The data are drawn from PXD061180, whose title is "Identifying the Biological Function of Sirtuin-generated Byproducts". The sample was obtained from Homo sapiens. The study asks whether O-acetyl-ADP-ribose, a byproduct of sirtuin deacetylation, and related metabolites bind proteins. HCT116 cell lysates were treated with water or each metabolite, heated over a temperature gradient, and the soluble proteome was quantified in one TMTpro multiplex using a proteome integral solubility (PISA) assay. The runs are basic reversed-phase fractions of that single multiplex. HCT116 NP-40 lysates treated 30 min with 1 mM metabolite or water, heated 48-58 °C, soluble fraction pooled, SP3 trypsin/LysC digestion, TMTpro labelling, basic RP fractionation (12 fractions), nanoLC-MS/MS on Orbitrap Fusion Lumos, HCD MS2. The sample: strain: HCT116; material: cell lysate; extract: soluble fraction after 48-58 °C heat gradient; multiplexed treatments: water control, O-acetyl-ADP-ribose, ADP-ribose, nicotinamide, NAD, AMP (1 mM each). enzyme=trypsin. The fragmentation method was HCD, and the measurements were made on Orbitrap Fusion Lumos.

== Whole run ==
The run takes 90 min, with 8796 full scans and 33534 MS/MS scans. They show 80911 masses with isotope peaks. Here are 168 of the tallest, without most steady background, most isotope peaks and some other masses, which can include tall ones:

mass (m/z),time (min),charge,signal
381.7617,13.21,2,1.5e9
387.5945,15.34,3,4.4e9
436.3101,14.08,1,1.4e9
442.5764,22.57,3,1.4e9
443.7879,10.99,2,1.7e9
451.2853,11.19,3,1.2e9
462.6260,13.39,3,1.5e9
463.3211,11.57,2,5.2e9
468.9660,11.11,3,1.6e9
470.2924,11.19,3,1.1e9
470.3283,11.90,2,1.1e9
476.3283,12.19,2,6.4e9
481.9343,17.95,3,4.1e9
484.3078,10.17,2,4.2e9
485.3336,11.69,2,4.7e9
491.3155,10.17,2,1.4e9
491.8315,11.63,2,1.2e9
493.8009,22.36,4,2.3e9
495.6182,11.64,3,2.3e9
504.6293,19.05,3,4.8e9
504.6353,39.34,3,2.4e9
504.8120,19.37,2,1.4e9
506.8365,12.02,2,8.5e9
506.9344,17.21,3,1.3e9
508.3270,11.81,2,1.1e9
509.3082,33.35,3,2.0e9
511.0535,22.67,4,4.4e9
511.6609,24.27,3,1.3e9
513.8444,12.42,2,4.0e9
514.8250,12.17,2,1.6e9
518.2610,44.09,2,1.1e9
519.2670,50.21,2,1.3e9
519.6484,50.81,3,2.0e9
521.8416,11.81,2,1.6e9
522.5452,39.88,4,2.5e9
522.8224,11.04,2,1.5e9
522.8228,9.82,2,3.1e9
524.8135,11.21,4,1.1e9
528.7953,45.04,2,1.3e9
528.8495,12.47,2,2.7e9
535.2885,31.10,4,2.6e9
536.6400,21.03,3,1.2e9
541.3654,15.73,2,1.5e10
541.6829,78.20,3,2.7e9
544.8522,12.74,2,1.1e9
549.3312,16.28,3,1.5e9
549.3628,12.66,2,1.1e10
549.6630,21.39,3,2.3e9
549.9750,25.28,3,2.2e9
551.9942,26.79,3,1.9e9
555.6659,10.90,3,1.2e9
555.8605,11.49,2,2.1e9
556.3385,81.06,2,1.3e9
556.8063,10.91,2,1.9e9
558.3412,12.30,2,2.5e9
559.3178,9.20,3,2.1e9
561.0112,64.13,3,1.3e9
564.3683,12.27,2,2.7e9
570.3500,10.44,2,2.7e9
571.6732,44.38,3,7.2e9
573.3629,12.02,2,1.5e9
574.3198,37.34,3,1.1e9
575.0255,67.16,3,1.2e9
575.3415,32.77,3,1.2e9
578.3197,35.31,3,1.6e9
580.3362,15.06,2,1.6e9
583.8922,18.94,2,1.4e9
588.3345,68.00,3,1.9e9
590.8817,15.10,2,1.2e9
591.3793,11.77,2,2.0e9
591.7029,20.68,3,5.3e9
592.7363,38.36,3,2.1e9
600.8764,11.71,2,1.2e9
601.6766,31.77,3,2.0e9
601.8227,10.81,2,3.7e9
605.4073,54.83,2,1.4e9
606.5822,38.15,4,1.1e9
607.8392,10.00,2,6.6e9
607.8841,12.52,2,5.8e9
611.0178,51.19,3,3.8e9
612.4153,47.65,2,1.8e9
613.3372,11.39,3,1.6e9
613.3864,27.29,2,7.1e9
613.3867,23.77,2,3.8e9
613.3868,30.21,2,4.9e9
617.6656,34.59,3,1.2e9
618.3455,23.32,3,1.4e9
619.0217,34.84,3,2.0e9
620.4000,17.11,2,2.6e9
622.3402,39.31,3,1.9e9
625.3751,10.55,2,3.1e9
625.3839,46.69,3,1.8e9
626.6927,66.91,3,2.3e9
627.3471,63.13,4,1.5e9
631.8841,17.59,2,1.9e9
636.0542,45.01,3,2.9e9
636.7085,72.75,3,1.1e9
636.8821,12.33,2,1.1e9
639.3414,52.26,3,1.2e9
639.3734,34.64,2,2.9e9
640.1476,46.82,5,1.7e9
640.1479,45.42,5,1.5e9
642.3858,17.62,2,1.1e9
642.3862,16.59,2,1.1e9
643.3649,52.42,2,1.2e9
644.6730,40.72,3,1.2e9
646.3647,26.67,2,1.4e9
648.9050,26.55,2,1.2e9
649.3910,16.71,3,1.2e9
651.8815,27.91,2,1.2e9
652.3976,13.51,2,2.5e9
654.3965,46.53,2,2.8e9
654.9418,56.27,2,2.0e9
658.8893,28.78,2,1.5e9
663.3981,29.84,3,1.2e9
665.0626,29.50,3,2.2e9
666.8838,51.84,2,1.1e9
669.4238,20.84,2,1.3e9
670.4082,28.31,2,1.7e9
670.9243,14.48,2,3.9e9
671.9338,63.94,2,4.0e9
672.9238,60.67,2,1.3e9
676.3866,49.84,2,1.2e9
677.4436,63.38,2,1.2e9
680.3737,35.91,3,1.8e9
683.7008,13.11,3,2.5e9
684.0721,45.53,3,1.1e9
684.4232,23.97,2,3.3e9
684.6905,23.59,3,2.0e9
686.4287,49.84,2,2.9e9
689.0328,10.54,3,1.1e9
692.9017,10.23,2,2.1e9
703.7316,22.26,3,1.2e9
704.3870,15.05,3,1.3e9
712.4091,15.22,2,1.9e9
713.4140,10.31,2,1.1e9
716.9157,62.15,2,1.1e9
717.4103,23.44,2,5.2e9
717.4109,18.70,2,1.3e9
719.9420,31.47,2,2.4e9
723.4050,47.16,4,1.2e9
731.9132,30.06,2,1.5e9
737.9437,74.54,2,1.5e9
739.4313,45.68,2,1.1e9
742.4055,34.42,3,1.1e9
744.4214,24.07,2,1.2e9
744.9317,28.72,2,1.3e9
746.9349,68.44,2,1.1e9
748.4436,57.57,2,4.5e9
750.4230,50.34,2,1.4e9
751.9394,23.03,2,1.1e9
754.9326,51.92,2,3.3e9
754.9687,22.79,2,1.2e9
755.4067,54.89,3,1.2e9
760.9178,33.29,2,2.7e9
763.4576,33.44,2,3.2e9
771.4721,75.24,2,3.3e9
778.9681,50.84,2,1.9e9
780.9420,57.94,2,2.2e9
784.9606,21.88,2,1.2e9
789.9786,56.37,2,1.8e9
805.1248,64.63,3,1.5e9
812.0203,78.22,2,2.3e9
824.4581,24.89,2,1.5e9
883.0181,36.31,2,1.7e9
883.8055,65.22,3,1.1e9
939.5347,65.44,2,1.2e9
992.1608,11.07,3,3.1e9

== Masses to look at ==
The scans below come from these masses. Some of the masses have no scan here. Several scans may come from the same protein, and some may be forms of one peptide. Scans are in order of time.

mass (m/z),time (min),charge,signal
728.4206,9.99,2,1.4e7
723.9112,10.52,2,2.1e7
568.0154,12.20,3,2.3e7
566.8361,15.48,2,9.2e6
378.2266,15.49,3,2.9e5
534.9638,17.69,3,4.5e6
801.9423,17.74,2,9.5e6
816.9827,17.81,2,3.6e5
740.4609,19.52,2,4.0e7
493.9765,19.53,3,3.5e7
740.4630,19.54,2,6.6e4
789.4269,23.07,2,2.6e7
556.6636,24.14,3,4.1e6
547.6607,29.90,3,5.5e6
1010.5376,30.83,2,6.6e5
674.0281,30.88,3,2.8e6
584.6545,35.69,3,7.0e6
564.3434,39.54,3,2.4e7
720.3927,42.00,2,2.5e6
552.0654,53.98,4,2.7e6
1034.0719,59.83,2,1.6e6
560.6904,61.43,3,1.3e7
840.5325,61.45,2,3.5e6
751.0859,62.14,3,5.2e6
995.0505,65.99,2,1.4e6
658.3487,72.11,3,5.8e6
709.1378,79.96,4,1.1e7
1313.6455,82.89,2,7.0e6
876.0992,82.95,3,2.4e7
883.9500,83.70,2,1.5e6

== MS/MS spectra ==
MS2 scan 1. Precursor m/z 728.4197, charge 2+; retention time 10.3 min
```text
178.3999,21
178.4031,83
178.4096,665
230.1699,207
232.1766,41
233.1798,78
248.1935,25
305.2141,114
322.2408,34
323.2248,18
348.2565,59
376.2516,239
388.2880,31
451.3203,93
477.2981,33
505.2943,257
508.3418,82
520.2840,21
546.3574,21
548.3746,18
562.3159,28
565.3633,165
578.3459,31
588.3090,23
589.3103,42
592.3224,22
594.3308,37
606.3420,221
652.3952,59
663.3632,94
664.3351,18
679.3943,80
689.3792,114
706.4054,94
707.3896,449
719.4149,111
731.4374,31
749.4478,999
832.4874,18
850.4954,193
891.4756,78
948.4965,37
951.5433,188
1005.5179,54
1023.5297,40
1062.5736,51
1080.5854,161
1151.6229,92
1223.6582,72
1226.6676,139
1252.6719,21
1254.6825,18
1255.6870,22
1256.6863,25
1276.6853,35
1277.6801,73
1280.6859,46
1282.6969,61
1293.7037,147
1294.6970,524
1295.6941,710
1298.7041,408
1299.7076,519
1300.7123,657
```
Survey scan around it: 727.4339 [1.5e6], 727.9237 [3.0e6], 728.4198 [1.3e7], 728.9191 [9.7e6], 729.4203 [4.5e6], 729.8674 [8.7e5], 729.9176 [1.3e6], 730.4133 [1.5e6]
Assignments:
  451.3203 y1
  508.3418 y2
  565.3633 y3
  652.3952 y4
  749.4478 y5
  850.4954 y6
  951.5433 y7
  1080.5854 y8
  376.2516 b1
  505.2943 b2
  606.3420 b3
  707.3896 b4
  891.4756 b6
  948.4965 b7
  1005.5179 b8
  731.4374 y5-H2O
  832.4874 y6-H2O
  1062.5736 y8-H2O
  689.3792 b4-H2O
  348.2565 a1
  477.2981 a2
  578.3459 a3
  679.3943 a4
  719.4149 precursor-H2O++
  305.2141 cleaved tag
Peptide matches:
1. (tmtpro)-AETTPSGGK(tmtpro) (secure, 99%)

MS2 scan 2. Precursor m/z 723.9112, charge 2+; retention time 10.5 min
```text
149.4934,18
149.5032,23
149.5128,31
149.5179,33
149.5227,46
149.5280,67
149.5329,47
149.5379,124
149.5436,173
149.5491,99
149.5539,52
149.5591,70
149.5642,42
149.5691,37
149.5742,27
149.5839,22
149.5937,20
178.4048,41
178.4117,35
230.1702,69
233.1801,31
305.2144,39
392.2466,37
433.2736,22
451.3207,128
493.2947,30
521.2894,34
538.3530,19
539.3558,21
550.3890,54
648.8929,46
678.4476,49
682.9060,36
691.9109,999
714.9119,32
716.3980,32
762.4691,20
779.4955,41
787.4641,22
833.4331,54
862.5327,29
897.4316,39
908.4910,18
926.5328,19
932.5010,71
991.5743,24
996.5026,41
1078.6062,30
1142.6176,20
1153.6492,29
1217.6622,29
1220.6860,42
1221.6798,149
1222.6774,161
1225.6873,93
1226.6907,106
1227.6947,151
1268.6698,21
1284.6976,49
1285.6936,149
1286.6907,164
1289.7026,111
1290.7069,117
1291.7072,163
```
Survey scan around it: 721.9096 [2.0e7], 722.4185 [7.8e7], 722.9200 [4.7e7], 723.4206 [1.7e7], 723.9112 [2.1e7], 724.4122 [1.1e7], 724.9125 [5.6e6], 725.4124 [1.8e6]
Assignments:
  451.3207 y1
  550.3890 y2
  678.4476 y3
  779.4955 y4
  926.5328 y5
  392.2466 b1
  521.2894 b2
  897.4316 b5
  996.5026 b6
  762.4691 y4-NH3
  862.5327 y5-CH4SO
  991.5743 y6-CH4SO
  833.4331 b5-CH4SO
  932.5010 b6-CH4SO
  493.2947 a2
  691.9109 precursor-CH4SO++
  714.9119 precursor-H2O++
  305.2144 cleaved tag
Peptide matches:
1. (tmtpro)-SEM(ox)TQVK(tmtpro) (probable, 90%)

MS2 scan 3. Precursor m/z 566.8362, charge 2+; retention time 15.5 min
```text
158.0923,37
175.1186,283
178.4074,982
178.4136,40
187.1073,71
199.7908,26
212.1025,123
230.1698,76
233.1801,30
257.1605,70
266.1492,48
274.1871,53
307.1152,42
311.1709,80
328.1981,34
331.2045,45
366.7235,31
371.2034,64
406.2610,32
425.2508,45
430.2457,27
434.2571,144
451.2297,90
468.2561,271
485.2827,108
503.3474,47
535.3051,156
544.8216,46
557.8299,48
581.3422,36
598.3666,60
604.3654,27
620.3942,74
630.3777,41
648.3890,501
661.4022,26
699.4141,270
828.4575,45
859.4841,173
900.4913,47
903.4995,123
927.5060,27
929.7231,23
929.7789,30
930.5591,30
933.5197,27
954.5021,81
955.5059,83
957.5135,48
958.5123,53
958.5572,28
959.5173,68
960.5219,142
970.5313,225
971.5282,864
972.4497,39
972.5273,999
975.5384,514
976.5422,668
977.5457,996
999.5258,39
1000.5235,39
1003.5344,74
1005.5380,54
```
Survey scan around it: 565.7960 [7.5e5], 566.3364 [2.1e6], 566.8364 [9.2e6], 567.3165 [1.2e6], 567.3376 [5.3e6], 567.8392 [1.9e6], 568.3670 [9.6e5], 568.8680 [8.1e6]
Assignments:
  175.1186 y1
  274.1871 y2
  485.2827 y4
  598.3666 y5
  699.4141 y6
  434.2571 b1
  535.3051 b2
  648.3890 b3
  859.4841 b5
  958.5572 b6
  158.0923 y1-NH3
  257.1605 y2-NH3
  371.2034 y3-NH3
  468.2561 y4-NH3
  581.3422 y5-NH3
  630.3777 b3-H2O
  406.2610 a1
  620.3942 a3
  930.5591 a6
  557.8299 precursor-H2O++
  311.1709 internal-PNV
Peptide matches:
1. (tmtpro)-ETLPNVR (secure, 98%)

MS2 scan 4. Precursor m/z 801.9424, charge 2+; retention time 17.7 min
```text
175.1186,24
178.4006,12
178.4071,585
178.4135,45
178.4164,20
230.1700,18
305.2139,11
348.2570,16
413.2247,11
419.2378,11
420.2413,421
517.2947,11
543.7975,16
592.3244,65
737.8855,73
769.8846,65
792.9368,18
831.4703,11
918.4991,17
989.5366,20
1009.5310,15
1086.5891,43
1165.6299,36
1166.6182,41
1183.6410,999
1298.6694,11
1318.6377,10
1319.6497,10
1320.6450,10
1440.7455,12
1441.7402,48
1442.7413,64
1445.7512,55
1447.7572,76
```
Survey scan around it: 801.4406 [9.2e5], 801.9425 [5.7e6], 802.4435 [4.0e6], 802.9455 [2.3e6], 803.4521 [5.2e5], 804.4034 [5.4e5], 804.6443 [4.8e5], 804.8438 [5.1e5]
Assignments:
  175.1186 y1
  831.4703 y8
  918.4991 y9
  989.5366 y10
  1086.5891 y11
  543.7975 y11++
  1183.6410 y12
  592.3244 y12++
  420.2413 b1
  517.2947 b2
  1165.6299 y12-H2O
  1166.6182 y12-NH3
  792.9368 precursor-H2O++
  305.2139 cleaved tag
Peptide matches:
1. (tmtpro)-DPPASASQVTGIR (secure, 99%)

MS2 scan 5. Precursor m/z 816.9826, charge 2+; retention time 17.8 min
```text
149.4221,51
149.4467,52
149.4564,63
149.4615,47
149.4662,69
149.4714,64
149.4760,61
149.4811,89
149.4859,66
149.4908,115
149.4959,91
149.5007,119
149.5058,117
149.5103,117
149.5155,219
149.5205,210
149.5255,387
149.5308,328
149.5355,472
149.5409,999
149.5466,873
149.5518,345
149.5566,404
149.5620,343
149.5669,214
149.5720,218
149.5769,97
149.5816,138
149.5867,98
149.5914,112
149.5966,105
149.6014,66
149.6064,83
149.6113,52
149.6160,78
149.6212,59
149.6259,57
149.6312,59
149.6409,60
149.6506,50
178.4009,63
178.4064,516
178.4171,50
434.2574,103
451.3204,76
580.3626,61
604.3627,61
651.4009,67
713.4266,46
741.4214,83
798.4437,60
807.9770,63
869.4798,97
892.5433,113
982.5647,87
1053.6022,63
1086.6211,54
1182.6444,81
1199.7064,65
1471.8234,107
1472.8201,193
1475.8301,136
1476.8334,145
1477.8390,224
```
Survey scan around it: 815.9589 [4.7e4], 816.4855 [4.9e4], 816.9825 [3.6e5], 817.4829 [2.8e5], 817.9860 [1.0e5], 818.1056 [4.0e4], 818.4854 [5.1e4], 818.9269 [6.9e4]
Assignments:
  451.3204 y1
  580.3626 y2
  651.4009 y3
  892.5433 y6
  1086.6211 y8
  1199.7064 y9
  434.2574 b1
  604.3627 b3
  741.4214 b4
  798.4437 b5
  869.4798 b6
  982.5647 b7
  1053.6022 b8
  1182.6444 b9
  713.4266 a4
  807.9770 precursor-H2O++
Peptide matches:
1. (tmtpro)-ELGHGALAEK(tmtpro) (probable, 90%)

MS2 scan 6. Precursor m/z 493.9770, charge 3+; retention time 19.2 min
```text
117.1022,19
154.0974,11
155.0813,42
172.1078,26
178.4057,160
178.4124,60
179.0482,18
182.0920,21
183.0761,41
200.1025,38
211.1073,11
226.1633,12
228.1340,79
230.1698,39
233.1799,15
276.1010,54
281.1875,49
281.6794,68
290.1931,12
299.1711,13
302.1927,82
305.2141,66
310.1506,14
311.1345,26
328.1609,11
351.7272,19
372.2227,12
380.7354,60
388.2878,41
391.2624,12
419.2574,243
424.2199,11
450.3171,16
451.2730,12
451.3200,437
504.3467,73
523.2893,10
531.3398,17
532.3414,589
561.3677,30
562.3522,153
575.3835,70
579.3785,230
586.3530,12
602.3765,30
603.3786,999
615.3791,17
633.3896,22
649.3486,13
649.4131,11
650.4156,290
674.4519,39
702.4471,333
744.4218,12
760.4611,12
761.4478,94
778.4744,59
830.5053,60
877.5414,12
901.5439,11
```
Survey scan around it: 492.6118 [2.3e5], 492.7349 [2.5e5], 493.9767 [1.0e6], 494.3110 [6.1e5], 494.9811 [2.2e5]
Assignments:
  451.3200 y1
  226.1633 y1++
  579.3785 y2
  290.1931 y2++
  650.4156 y3
  778.4744 y4
  877.5414 y5
  531.3398 y7++
  419.2574 b1
  532.3414 b2
  603.3786 b3
  702.4471 b4
  830.5053 b5
  901.5439 b6
  561.3677 y2-H2O
  562.3522 y2-NH3
  281.6794 y2-NH3++
  633.3896 y3-NH3
  760.4611 y4-H2O
  761.4478 y4-NH3
  586.3530 b3-NH3
  391.2624 a1
  504.3467 a2
  575.3835 a3
  674.4519 a4
  172.1078 internal-QA-CO
  200.1025 internal-QA
  228.1340 internal-VQ
  299.1711 internal-AVQ
  328.1609 internal-QAQ
  305.2141 cleaved tag
Peptide matches:
1. (tmtpro)-NLAVQAQK(tmtpro) (secure, 99%)

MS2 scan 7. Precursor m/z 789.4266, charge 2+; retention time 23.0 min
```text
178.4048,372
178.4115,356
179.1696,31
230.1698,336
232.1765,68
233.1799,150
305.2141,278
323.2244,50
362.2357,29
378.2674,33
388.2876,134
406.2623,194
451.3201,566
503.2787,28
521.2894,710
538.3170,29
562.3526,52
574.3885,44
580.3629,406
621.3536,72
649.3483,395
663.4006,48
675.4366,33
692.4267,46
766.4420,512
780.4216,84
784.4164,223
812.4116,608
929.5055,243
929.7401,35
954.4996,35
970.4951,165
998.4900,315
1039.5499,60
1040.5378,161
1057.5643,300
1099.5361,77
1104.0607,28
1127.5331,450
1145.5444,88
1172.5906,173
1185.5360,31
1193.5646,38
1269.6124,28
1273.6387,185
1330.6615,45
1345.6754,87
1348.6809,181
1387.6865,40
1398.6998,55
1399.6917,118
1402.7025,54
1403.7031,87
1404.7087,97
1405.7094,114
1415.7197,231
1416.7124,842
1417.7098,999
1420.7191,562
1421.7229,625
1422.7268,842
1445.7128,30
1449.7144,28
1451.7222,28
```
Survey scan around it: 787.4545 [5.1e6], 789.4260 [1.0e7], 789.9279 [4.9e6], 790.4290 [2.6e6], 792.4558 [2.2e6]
Assignments:
  451.3201 y1
  580.3629 y2
  766.4420 y3
  929.5055 y4
  1057.5643 y5
  1172.5906 y6
  406.2623 b1
  521.2894 b2
  649.3483 b3
  812.4116 b4
  998.4900 b5
  1127.5331 b6
  562.3526 y2-H2O
  1039.5499 y5-H2O
  1040.5378 y5-NH3
  503.2787 b2-H2O
  378.2674 a1
  621.3536 a3
  784.4164 a4
  970.4951 a5
  1099.5361 a6
  780.4216 precursor-H2O++
  305.2141 cleaved tag
Peptide matches:
1. (tmtpro)-TDQYWEK(tmtpro) (secure, 99%)

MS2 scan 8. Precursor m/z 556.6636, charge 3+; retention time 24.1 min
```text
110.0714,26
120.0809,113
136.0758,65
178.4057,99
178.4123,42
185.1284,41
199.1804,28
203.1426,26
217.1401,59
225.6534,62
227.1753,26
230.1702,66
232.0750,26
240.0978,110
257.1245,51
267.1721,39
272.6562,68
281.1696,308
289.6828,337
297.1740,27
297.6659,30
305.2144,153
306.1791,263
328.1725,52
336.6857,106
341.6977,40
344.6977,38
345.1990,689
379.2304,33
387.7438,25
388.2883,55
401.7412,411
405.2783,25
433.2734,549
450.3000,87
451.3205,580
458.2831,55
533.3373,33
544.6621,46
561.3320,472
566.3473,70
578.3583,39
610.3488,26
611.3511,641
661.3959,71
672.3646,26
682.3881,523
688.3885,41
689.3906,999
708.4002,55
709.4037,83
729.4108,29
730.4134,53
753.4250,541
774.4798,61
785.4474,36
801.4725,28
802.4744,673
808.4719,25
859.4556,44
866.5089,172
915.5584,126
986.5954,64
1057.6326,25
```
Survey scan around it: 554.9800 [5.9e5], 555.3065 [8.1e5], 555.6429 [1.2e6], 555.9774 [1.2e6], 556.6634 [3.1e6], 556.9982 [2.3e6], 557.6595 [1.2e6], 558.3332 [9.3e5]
Assignments:
  451.3205 y1
  611.3511 y2
  306.1791 y2++
  682.3881 y3
  341.6977 y3++
  753.4250 y4
  866.5089 y5
  433.2734 b1
  561.3320 b2
  689.3906 b3
  802.4744 b4
  915.5584 b5
  986.5954 b6
  1057.6326 b7
  297.6659 y2-NH3++
  672.3646 b3-NH3
  785.4474 b4-NH3
  405.2783 a1
  533.3373 a2
  661.3959 a3
  774.4798 a4
  185.1284 internal-LA
  199.1804 internal-LL-CO
  227.1753 internal-LL
  232.0750 internal-AC(cam)
  257.1245 internal-QQ
  305.2144 cleaved tag
Peptide matches:
1. (tmtpro)-QQQLLAAC(cam)K(tmtpro) (secure, 99%)

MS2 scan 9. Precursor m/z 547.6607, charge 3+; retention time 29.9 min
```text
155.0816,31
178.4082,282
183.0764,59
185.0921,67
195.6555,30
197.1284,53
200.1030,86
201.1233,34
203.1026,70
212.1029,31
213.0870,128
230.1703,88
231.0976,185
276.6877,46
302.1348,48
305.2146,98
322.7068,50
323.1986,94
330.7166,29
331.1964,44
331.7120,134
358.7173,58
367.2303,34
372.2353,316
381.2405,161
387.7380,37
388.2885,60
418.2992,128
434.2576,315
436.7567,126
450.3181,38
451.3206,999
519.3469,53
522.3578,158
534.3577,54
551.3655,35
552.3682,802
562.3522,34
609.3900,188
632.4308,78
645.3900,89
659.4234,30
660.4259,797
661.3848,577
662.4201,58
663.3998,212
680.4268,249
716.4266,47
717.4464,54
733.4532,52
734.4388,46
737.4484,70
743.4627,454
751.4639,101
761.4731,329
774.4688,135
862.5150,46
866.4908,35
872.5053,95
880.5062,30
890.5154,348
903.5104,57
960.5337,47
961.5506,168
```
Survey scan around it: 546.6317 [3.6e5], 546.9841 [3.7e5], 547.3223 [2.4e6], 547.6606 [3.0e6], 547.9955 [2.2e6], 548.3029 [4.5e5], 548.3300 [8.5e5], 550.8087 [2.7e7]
Assignments:
  451.3206 y1
  552.3682 y2
  276.6877 y2++
  680.4268 y3
  751.4639 y4
  880.5062 y5
  434.2576 b1
  660.4259 b3
  761.4731 b4
  890.5154 b5
  961.5506 b6
  534.3577 y2-H2O
  662.4201 y3-H2O
  663.3998 y3-NH3
  331.7120 y3-H2O++
  733.4532 y4-H2O
  734.4388 y4-NH3
  367.2303 y4-H2O++
  743.4627 b4-H2O
  872.5053 b5-H2O
  519.3469 a2
  632.4308 a3
  200.1030 internal-AQ
  203.1026 internal-TE-CO
  213.0870 internal-TE-H2O
  231.0976 internal-TE
  302.1348 internal-TEA
  305.2146 cleaved tag
Peptide matches:
1. (tmtpro)-ELITEAQTK(tmtpro) (secure, 99%)

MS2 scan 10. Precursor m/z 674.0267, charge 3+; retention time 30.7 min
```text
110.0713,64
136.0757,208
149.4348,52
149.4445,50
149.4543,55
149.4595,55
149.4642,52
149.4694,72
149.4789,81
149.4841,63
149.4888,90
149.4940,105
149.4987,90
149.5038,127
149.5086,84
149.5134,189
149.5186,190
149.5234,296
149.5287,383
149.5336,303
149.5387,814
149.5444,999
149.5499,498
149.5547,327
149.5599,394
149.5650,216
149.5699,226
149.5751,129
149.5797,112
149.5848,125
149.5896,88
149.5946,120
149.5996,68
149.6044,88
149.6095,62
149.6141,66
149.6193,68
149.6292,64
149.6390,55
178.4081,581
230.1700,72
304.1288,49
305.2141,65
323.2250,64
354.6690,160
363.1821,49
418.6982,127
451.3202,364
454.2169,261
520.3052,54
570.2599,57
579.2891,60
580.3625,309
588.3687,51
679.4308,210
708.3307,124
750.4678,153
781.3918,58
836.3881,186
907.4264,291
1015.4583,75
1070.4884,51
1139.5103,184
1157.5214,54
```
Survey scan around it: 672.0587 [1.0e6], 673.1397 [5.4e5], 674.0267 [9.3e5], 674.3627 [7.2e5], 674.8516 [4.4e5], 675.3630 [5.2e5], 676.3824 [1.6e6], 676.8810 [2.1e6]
Assignments:
  451.3202 y1
  580.3625 y2
  679.4308 y3
  750.4678 y4
  579.2891 b2
  708.3307 b3
  836.3881 b4
  907.4264 b5
  1070.4884 b6
  1157.5214 b7
  1139.5103 b7-H2O
  136.0757 imm Y
  305.2141 cleaved tag
Peptide matches:
1. (tmtpro)-C(cam)NEQAYSLAVEK(tmtpro) (secure, 99%)

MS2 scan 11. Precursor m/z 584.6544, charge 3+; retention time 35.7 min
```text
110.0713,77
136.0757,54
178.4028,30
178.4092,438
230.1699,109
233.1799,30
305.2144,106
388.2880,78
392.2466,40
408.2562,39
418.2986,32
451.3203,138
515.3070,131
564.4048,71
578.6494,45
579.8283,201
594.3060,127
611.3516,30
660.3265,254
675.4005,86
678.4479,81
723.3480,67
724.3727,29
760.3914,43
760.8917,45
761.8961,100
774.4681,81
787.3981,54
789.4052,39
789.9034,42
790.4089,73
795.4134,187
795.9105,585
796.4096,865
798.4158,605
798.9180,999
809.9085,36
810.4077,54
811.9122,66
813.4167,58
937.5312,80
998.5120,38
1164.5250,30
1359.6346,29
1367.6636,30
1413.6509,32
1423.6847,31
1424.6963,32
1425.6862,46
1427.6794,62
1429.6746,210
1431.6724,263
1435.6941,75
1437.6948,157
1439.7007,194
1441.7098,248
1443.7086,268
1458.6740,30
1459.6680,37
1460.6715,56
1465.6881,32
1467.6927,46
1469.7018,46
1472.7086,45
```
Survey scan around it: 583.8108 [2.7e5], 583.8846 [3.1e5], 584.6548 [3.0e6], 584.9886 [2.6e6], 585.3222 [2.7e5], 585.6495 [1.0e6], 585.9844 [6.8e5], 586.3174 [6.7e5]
Assignments: none
Peptide matches: not identified

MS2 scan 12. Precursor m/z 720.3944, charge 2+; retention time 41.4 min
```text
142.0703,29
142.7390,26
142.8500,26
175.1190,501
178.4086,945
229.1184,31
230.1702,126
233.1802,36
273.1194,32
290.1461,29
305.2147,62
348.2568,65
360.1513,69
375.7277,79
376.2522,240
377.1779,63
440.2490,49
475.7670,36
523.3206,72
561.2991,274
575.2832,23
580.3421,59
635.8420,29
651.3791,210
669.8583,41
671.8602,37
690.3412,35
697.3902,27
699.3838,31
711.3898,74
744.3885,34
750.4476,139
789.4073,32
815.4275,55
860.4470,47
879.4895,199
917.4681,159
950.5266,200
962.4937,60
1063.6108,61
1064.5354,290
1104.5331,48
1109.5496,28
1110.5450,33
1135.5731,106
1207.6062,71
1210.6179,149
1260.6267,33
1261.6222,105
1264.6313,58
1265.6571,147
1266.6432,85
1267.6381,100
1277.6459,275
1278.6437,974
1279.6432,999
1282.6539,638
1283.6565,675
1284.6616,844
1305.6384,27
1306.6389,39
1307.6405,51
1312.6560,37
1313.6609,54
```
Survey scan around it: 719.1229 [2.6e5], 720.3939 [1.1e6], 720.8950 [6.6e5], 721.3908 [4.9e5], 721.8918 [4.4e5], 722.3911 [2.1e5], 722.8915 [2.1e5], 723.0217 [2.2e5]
Assignments:
  175.1190 y1
  290.1461 y2
  377.1779 y3
  561.2991 y5
  690.3412 y6
  789.4073 y7
  860.4470 y8
  917.4681 y9
  1064.5354 y10
  376.2522 b1
  523.3206 b2
  580.3421 b3
  651.3791 b4
  750.4476 b5
  879.4895 b6
  950.5266 b7
  1063.6108 b8
  273.1194 y2-NH3
  360.1513 y3-NH3
  348.2568 a1
  711.3898 precursor-H2O++
  305.2147 cleaved tag
Peptide matches:
1. (tmtpro)-AFGAVEAISDR (secure, 99%)

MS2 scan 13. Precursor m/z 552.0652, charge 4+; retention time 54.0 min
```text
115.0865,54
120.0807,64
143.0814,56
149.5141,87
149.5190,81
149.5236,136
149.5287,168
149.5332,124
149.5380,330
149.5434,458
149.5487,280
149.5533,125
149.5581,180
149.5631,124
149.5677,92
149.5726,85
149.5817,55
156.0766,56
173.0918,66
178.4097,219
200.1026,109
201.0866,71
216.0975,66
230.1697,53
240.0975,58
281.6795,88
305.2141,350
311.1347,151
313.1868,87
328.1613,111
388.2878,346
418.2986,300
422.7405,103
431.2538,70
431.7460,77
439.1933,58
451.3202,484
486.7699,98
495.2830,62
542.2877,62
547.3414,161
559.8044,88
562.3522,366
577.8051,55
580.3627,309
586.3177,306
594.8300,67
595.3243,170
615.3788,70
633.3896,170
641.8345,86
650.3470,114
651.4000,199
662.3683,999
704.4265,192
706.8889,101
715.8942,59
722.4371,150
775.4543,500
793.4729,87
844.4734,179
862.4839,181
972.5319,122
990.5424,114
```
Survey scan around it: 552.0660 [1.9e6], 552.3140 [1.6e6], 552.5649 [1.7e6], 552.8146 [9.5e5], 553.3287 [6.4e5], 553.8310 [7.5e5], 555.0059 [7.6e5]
Assignments: none
Peptide matches: unknown

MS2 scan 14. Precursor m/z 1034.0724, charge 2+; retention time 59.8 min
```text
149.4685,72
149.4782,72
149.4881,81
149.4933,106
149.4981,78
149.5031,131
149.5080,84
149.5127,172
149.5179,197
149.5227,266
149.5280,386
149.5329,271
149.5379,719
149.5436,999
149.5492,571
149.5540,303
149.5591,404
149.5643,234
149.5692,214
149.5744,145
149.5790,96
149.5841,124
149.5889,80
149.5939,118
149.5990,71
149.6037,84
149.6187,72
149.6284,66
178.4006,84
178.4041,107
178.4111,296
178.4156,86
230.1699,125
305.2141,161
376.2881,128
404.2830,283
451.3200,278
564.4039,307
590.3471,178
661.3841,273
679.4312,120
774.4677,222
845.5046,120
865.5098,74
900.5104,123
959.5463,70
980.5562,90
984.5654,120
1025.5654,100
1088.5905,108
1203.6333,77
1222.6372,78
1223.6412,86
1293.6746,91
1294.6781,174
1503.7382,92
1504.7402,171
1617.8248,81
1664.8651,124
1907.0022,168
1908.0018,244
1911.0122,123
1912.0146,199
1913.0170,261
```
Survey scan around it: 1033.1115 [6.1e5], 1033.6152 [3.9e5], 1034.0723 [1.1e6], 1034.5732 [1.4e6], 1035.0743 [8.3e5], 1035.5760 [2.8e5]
Assignments:
  451.3200 y1
  564.4039 y2
  679.4312 y3
  865.5098 y4
  1222.6372 y7
  1293.6746 y8
  404.2830 b1
  590.3471 b3
  661.3841 b4
  774.4677 b5
  845.5046 b6
  959.5463 b7
  1088.5905 b8
  1503.7382 b11
  376.2881 a1
  1025.5654 precursor-NH3++
  305.2141 cleaved tag
  1223.6412 y7 M+1
Peptide matches:
1. (tmtpro)-VGEAIANENWDLK(tmtpro) (secure, 99%)

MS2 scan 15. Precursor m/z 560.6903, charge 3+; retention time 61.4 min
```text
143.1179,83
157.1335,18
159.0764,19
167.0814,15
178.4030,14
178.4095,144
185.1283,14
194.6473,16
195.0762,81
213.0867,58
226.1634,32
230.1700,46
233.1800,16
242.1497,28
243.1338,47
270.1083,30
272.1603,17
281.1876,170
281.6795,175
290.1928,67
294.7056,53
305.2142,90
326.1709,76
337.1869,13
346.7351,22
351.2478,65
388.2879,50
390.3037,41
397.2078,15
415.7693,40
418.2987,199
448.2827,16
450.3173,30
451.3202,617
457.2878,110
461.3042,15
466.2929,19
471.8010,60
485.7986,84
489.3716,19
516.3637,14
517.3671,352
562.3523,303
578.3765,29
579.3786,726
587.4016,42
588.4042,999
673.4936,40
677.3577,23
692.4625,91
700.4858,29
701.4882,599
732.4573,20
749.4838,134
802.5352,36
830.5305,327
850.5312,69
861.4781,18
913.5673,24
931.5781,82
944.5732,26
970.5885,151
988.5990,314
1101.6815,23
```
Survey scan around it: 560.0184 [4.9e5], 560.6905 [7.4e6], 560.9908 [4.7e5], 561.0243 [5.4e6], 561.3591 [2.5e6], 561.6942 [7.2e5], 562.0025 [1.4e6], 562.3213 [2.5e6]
Assignments:
  451.3202 y1
  226.1634 y1++
  579.3786 y2
  290.1928 y2++
  692.4625 y3
  346.7351 y3++
  749.4838 y4
  850.5312 y5
  418.2987 b1
  517.3671 b2
  588.4042 b3
  701.4882 b4
  830.5305 b5
  931.5781 b6
  988.5990 b7
  1101.6815 b8
  562.3523 y2-NH3
  281.6795 y2-NH3++
  732.4573 y4-NH3
  913.5673 b6-H2O
  970.5885 b7-H2O
  390.3037 a1
  489.3716 a2
  673.4936 a4
  802.5352 a5
  157.1335 internal-AL-CO
  159.0764 internal-TG
  185.1283 internal-AL
  242.1497 internal-IQ
  243.1338 internal-LE
  272.1603 internal-TGI
  305.2142 cleaved tag
Peptide matches:
1. (tmtpro)-LVALETGIQK(tmtpro) (secure, 99%)

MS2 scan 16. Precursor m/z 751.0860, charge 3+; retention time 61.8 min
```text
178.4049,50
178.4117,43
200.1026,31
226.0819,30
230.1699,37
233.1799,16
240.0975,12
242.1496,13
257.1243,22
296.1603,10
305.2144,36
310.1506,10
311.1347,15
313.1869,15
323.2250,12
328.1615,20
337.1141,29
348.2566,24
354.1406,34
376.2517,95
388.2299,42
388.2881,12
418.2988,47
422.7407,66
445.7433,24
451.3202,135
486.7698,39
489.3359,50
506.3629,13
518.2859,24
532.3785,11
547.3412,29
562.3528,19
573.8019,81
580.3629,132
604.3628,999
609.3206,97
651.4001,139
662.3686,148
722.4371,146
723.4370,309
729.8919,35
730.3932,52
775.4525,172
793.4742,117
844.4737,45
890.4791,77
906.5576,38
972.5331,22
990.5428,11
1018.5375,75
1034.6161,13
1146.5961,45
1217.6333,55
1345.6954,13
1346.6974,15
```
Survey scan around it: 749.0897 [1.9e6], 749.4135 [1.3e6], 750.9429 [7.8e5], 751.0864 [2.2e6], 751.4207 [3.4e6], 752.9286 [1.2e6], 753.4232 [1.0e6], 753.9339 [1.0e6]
Assignments:
  451.3202 y1
  580.3629 y2
  651.4001 y3
  722.4371 y4
  793.4742 y5
  906.5576 y6
  1034.6161 y7
  418.2988 b1
  547.3412 b2
  662.3686 b3
  775.4525 b4
  890.4791 b5
  1018.5375 b6
  1146.5961 b7
  1217.6333 b8
  1345.6954 b9
  562.3528 y2-H2O
  729.8919 y11-H2O++
  730.3932 y11-NH3++
  990.5428 a6
  313.1869 internal-AQL
  328.1615 internal-QQA
  305.2144 cleaved tag
  1346.6974 b9 M+1
Peptide matches:
1. (tmtpro)-IEDLS(fo)QQAQLAAAEK(tmtpro) (probable, 90%)

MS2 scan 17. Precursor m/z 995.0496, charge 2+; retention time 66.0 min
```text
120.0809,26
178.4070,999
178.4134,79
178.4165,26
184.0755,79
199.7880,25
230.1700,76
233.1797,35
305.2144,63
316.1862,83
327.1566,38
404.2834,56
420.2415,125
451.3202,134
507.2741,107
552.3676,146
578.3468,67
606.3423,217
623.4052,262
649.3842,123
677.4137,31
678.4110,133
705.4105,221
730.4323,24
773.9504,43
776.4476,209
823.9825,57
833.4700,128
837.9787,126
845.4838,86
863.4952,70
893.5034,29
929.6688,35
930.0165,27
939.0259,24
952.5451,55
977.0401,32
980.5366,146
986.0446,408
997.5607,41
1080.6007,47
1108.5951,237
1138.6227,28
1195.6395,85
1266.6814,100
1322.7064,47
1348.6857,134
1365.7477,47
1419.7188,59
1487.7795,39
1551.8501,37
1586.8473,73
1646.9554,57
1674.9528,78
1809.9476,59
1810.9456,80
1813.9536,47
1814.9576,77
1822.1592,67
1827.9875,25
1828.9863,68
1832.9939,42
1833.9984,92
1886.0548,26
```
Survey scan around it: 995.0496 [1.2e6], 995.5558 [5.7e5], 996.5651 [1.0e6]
Assignments: none
Peptide matches: none found

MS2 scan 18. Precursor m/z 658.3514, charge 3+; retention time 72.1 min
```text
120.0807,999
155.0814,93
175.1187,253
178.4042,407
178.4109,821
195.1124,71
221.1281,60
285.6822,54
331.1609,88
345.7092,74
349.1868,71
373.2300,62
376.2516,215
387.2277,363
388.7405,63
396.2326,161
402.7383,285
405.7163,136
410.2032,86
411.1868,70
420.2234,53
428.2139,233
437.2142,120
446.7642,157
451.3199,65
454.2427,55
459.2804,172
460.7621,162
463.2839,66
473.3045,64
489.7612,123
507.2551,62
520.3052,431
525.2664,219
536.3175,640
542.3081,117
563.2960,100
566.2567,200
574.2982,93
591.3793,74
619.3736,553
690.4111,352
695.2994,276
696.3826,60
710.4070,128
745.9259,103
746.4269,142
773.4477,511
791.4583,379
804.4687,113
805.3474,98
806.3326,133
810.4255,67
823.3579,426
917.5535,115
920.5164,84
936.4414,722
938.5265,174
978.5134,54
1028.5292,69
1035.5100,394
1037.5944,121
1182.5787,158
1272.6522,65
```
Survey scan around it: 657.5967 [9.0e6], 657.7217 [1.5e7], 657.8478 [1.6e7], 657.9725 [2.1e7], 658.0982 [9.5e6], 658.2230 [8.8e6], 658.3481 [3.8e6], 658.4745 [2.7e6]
Assignments:
  175.1187 y1
  437.2142 y3
  566.2567 y4
  695.2994 y5
  823.3579 y6
  936.4414 y7
  1035.5100 y8
  1182.5787 y9
  463.2839 b2
  520.3052 b3
  619.3736 b4
  690.4111 b5
  791.4583 b6
  938.5265 b7
  1037.5944 b8
  805.3474 y6-H2O
  806.3326 y6-NH3
  773.4477 b6-H2O
  920.5164 b7-H2O
  591.3793 a4
  120.0807 imm F
Peptide matches:
1. (tmtpro)-SAGVATFVLQEEFDR (probable, 90%)
2. (tmtpro)-SAGVATFVIQEEFDR (outside chance, 10%)
The I/L forms fit the peaks equally well.

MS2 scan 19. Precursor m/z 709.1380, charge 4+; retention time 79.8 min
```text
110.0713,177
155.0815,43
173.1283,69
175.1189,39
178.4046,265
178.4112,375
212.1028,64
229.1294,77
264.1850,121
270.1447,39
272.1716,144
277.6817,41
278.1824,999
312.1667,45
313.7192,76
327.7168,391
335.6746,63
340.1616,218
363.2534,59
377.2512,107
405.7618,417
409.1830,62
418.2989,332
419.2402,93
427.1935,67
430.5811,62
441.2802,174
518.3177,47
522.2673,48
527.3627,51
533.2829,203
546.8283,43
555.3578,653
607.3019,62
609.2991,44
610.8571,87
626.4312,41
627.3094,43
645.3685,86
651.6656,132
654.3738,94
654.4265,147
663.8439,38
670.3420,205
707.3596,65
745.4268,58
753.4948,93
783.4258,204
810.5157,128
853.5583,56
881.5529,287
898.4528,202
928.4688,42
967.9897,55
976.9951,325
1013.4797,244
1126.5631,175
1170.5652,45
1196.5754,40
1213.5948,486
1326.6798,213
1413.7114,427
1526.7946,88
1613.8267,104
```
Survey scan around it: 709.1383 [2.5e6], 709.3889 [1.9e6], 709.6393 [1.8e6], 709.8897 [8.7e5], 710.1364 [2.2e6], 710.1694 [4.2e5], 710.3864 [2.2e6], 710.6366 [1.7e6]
Assignments:
  175.1189 y1
  272.1716 y2
  419.2402 y3
  533.2829 y4
  670.3420 y5
  335.6746 y5++
  783.4258 y6
  898.4528 y7
  1013.4797 y8
  1126.5631 y9
  1213.5948 y10
  607.3019 y10++
  1326.6798 y11
  663.8439 y11++
  1413.7114 y12
  707.3596 y12++
  1526.7946 y13
  1613.8267 y14
  928.4688 y17++
  976.9951 y18++
  651.6656 y18+++
  418.2989 b1
  555.3578 b2
  278.1824 b2++
  654.4265 b3
  327.7168 b3++
  753.4948 b4
  377.2512 b4++
  810.5157 b5
  405.7618 b5++
  881.5529 b6
  441.2802 b6++
  518.3177 b8++
  546.8283 b9++
  610.8571 b10++
  654.3738 b11++
  1196.5754 y10-NH3
  967.9897 y18-H2O++
  645.3685 b11-H2O++
  745.4268 b13-H2O++
  527.3627 a2
  626.4312 a3
  853.5583 a6
  155.0815 internal-PG
  212.1028 internal-PGG
  340.1616 internal-PGGQ
  427.1935 internal-PGGQS
  110.0713 imm H
Peptide matches:
1. (tmtpro)-LHVVGAPGGQSLSLSLDDLHNFPR (secure, 99%)

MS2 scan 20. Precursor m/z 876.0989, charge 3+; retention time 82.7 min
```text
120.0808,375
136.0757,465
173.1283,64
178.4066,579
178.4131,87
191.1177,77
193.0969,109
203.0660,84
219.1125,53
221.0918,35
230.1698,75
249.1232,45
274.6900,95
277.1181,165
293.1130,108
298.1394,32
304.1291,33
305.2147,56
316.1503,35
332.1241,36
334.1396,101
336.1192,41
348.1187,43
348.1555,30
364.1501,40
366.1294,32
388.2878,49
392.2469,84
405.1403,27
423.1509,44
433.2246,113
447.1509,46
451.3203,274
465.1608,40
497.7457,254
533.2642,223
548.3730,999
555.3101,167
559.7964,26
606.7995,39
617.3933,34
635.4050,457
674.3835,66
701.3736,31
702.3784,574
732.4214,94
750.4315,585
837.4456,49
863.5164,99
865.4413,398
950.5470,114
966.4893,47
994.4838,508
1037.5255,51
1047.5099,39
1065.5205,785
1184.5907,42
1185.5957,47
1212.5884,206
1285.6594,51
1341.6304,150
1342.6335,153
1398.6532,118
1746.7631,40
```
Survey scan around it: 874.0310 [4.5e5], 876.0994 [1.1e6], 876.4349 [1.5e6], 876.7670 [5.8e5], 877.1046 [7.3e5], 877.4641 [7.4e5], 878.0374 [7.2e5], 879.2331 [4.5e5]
Assignments:
  451.3203 y1
  548.3730 y2
  274.6900 y2++
  635.4050 y3
  750.4315 y4
  863.5164 y5
  950.5470 y6
  1285.6594 y9
  392.2469 b1
  555.3101 b2
  702.3784 b3
  865.4413 b4
  994.4838 b5
  1065.5205 b6
  1212.5884 b7
  1341.6304 b8
  1398.6532 b9
  617.3933 y3-H2O
  732.4214 y4-H2O
  1047.5099 b6-H2O
  674.3835 a3
  837.4456 a4
  966.4893 a5
  1037.5255 a6
  1184.5907 a7
  191.1177 internal-AF-CO
  193.0969 internal-GY-CO
  203.0660 internal-DS
  219.1125 internal-AF
  221.0918 internal-GY
  249.1232 internal-FE-CO
  277.1181 internal-FE
  293.1130 internal-YE
  298.1394 internal-DSI-H2O
  316.1503 internal-DSI
  334.1396 internal-FEG
  336.1192 internal-GYD
  348.1187 internal-YDS-H2O
  348.1555 internal-EAF
  364.1501 internal-YEA
  366.1294 internal-YDS
  423.1509 internal-GYDS
  465.1608 internal-EGYD
  120.0808 imm F
  136.0757 imm Y
  305.2147 cleaved tag
  1185.5957 a7 M+1
  1342.6335 b8 M+1
Peptide matches:
1. (tmtpro)-SYFYEAFEGYDSIDSPK(tmtpro) (secure, 99%)

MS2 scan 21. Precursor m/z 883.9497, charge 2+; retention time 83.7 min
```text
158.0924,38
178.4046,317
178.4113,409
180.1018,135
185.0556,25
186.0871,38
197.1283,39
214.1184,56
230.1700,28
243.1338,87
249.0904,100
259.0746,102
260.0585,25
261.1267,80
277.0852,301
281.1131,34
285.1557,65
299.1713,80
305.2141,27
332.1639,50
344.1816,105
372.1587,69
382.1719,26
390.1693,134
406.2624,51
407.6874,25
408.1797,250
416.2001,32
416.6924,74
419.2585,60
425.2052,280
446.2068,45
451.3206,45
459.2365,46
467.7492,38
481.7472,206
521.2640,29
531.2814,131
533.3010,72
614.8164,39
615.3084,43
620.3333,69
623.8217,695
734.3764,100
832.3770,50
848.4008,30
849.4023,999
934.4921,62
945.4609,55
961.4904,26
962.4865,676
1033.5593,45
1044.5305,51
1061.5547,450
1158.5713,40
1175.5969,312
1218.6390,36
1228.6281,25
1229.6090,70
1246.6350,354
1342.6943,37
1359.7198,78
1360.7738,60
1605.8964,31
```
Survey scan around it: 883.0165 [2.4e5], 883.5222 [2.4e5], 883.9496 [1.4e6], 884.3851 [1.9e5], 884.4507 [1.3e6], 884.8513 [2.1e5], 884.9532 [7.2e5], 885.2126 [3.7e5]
Assignments:
  408.1797 y3
  521.2640 y4
  419.2585 b1
  533.3010 b2
  620.3333 b3
  734.3764 b4
  849.4023 b5
  962.4865 b6
  1061.5547 b7
  1175.5969 b8
  1246.6350 b9
  1359.7198 b10
  243.1338 y2-H2O
  344.1816 y3-CH4SO
  390.1693 y3-H2O
  832.3770 b5-NH3
  945.4609 b6-NH3
  1044.5305 b7-NH3
  1158.5713 b8-NH3
  1228.6281 b9-H2O
  1229.6090 b9-NH3
  1342.6943 b10-NH3
  934.4921 a6
  1033.5593 a7
  1218.6390 a9
  158.0924 internal-NA-CO
  186.0871 internal-NA
  214.1184 internal-VN
  249.0904 internal-M(ox)E-CO
  259.0746 internal-M(ox)E-H2O
  261.1267 internal-IM(ox)
  277.0852 internal-M(ox)E
  285.1557 internal-VNA
  299.1713 internal-NAI
  332.1639 internal-AIM(ox)
  446.2068 internal-NAIM(ox)
  305.2141 cleaved tag
Peptide matches:
1. (tmtpro)-NNSNDIVNAIM(ox)EL (secure, 99%)

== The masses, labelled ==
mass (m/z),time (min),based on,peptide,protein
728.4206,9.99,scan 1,(tmtpro)-AETTPSGGK(tmtpro),DPP8
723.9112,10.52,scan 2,(tmtpro)-SEM(ox)TQVK(tmtpro),SUOX
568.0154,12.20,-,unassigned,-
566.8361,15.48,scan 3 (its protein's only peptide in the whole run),(tmtpro)-ETLPNVR,DR1 (rests on one peptide)
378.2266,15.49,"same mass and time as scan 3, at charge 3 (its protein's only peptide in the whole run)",(tmtpro)-ETLPNVR,DR1 (rests on one peptide)
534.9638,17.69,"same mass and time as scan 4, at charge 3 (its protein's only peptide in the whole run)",(tmtpro)-DPPASASQVTGIR,DNMT1 (rests on one peptide)
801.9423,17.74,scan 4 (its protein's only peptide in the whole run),(tmtpro)-DPPASASQVTGIR,DNMT1 (rests on one peptide)
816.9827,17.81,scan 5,(tmtpro)-ELGHGALAEK(tmtpro),PNPT1
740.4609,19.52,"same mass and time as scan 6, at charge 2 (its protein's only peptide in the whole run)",(tmtpro)-NLAVQAQK(tmtpro),TNFAIP8 (rests on one peptide)
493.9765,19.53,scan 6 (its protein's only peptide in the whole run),(tmtpro)-NLAVQAQK(tmtpro),TNFAIP8 (rests on one peptide)
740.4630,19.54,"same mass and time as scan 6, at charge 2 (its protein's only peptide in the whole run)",(tmtpro)-NLAVQAQK(tmtpro),TNFAIP8 (rests on one peptide)
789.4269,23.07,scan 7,(tmtpro)-TDQYWEK(tmtpro),CTSB
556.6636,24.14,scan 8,(tmtpro)-QQQLLAAC(cam)K(tmtpro),AGAP2
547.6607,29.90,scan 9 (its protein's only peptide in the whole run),(tmtpro)-ELITEAQTK(tmtpro),NOM1 (rests on one peptide)
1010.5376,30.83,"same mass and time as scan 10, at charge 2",(tmtpro)-C(cam)NEQAYSLAVEK(tmtpro),NDUFS2
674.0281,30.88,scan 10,(tmtpro)-C(cam)NEQAYSLAVEK(tmtpro),NDUFS2
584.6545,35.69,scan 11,unassigned,-
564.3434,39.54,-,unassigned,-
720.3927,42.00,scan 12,(tmtpro)-AFGAVEAISDR,CTSB
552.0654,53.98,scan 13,unassigned,-
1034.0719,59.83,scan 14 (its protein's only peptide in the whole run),(tmtpro)-VGEAIANENWDLK(tmtpro),CTNNAL1 (rests on one peptide)
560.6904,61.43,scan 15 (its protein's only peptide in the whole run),(tmtpro)-LVALETGIQK(tmtpro),PHLDB1 (rests on one peptide)
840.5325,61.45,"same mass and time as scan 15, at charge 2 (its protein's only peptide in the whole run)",(tmtpro)-LVALETGIQK(tmtpro),PHLDB1 (rests on one peptide)
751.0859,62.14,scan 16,(tmtpro)-IEDLS(fo)QQAQLAAAEK(tmtpro),NACA
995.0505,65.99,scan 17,unassigned,-
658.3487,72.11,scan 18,(tmtpro)-SAGVATFVLQEEFDR,DPP8 (or a close relative)
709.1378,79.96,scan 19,(tmtpro)-LHVVGAPGGQSLSLSLDDLHNFPR,SUOX
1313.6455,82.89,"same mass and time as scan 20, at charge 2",(tmtpro)-SYFYEAFEGYDSIDSPK(tmtpro),PSMD11
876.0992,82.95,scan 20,(tmtpro)-SYFYEAFEGYDSIDSPK(tmtpro),PSMD11
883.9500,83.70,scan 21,(tmtpro)-NNSNDIVNAIM(ox)EL,NACA (or a close relative)

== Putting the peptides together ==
- Scans 1 and 18: 2 peptides of Dipeptidyl peptidase 8 (DPP8, Q6V1X1). These scans cover residues 265-279 and 289-297 of its 898 residues. 1 of the peptides could also come from a close relative.
- Scans 2 and 19: 2 peptides of Sulfite oxidase, mitochondrial (SUOX, P51687). These scans cover residues 232-255 and 270-276 of its 545 residues.
- Scans 7 and 12: 2 peptides of Cathepsin B (CTSB, P07858). These scans cover residues 110-120 and 332-338 of its 339 residues.
- Scans 16 and 21: 2 peptides of Nascent polypeptide-associated complex subunit alpha (NACA, Q13765). These scans cover residues 128-142 and 201-213 of its 215 residues. 1 of the peptides could also come from a close relative.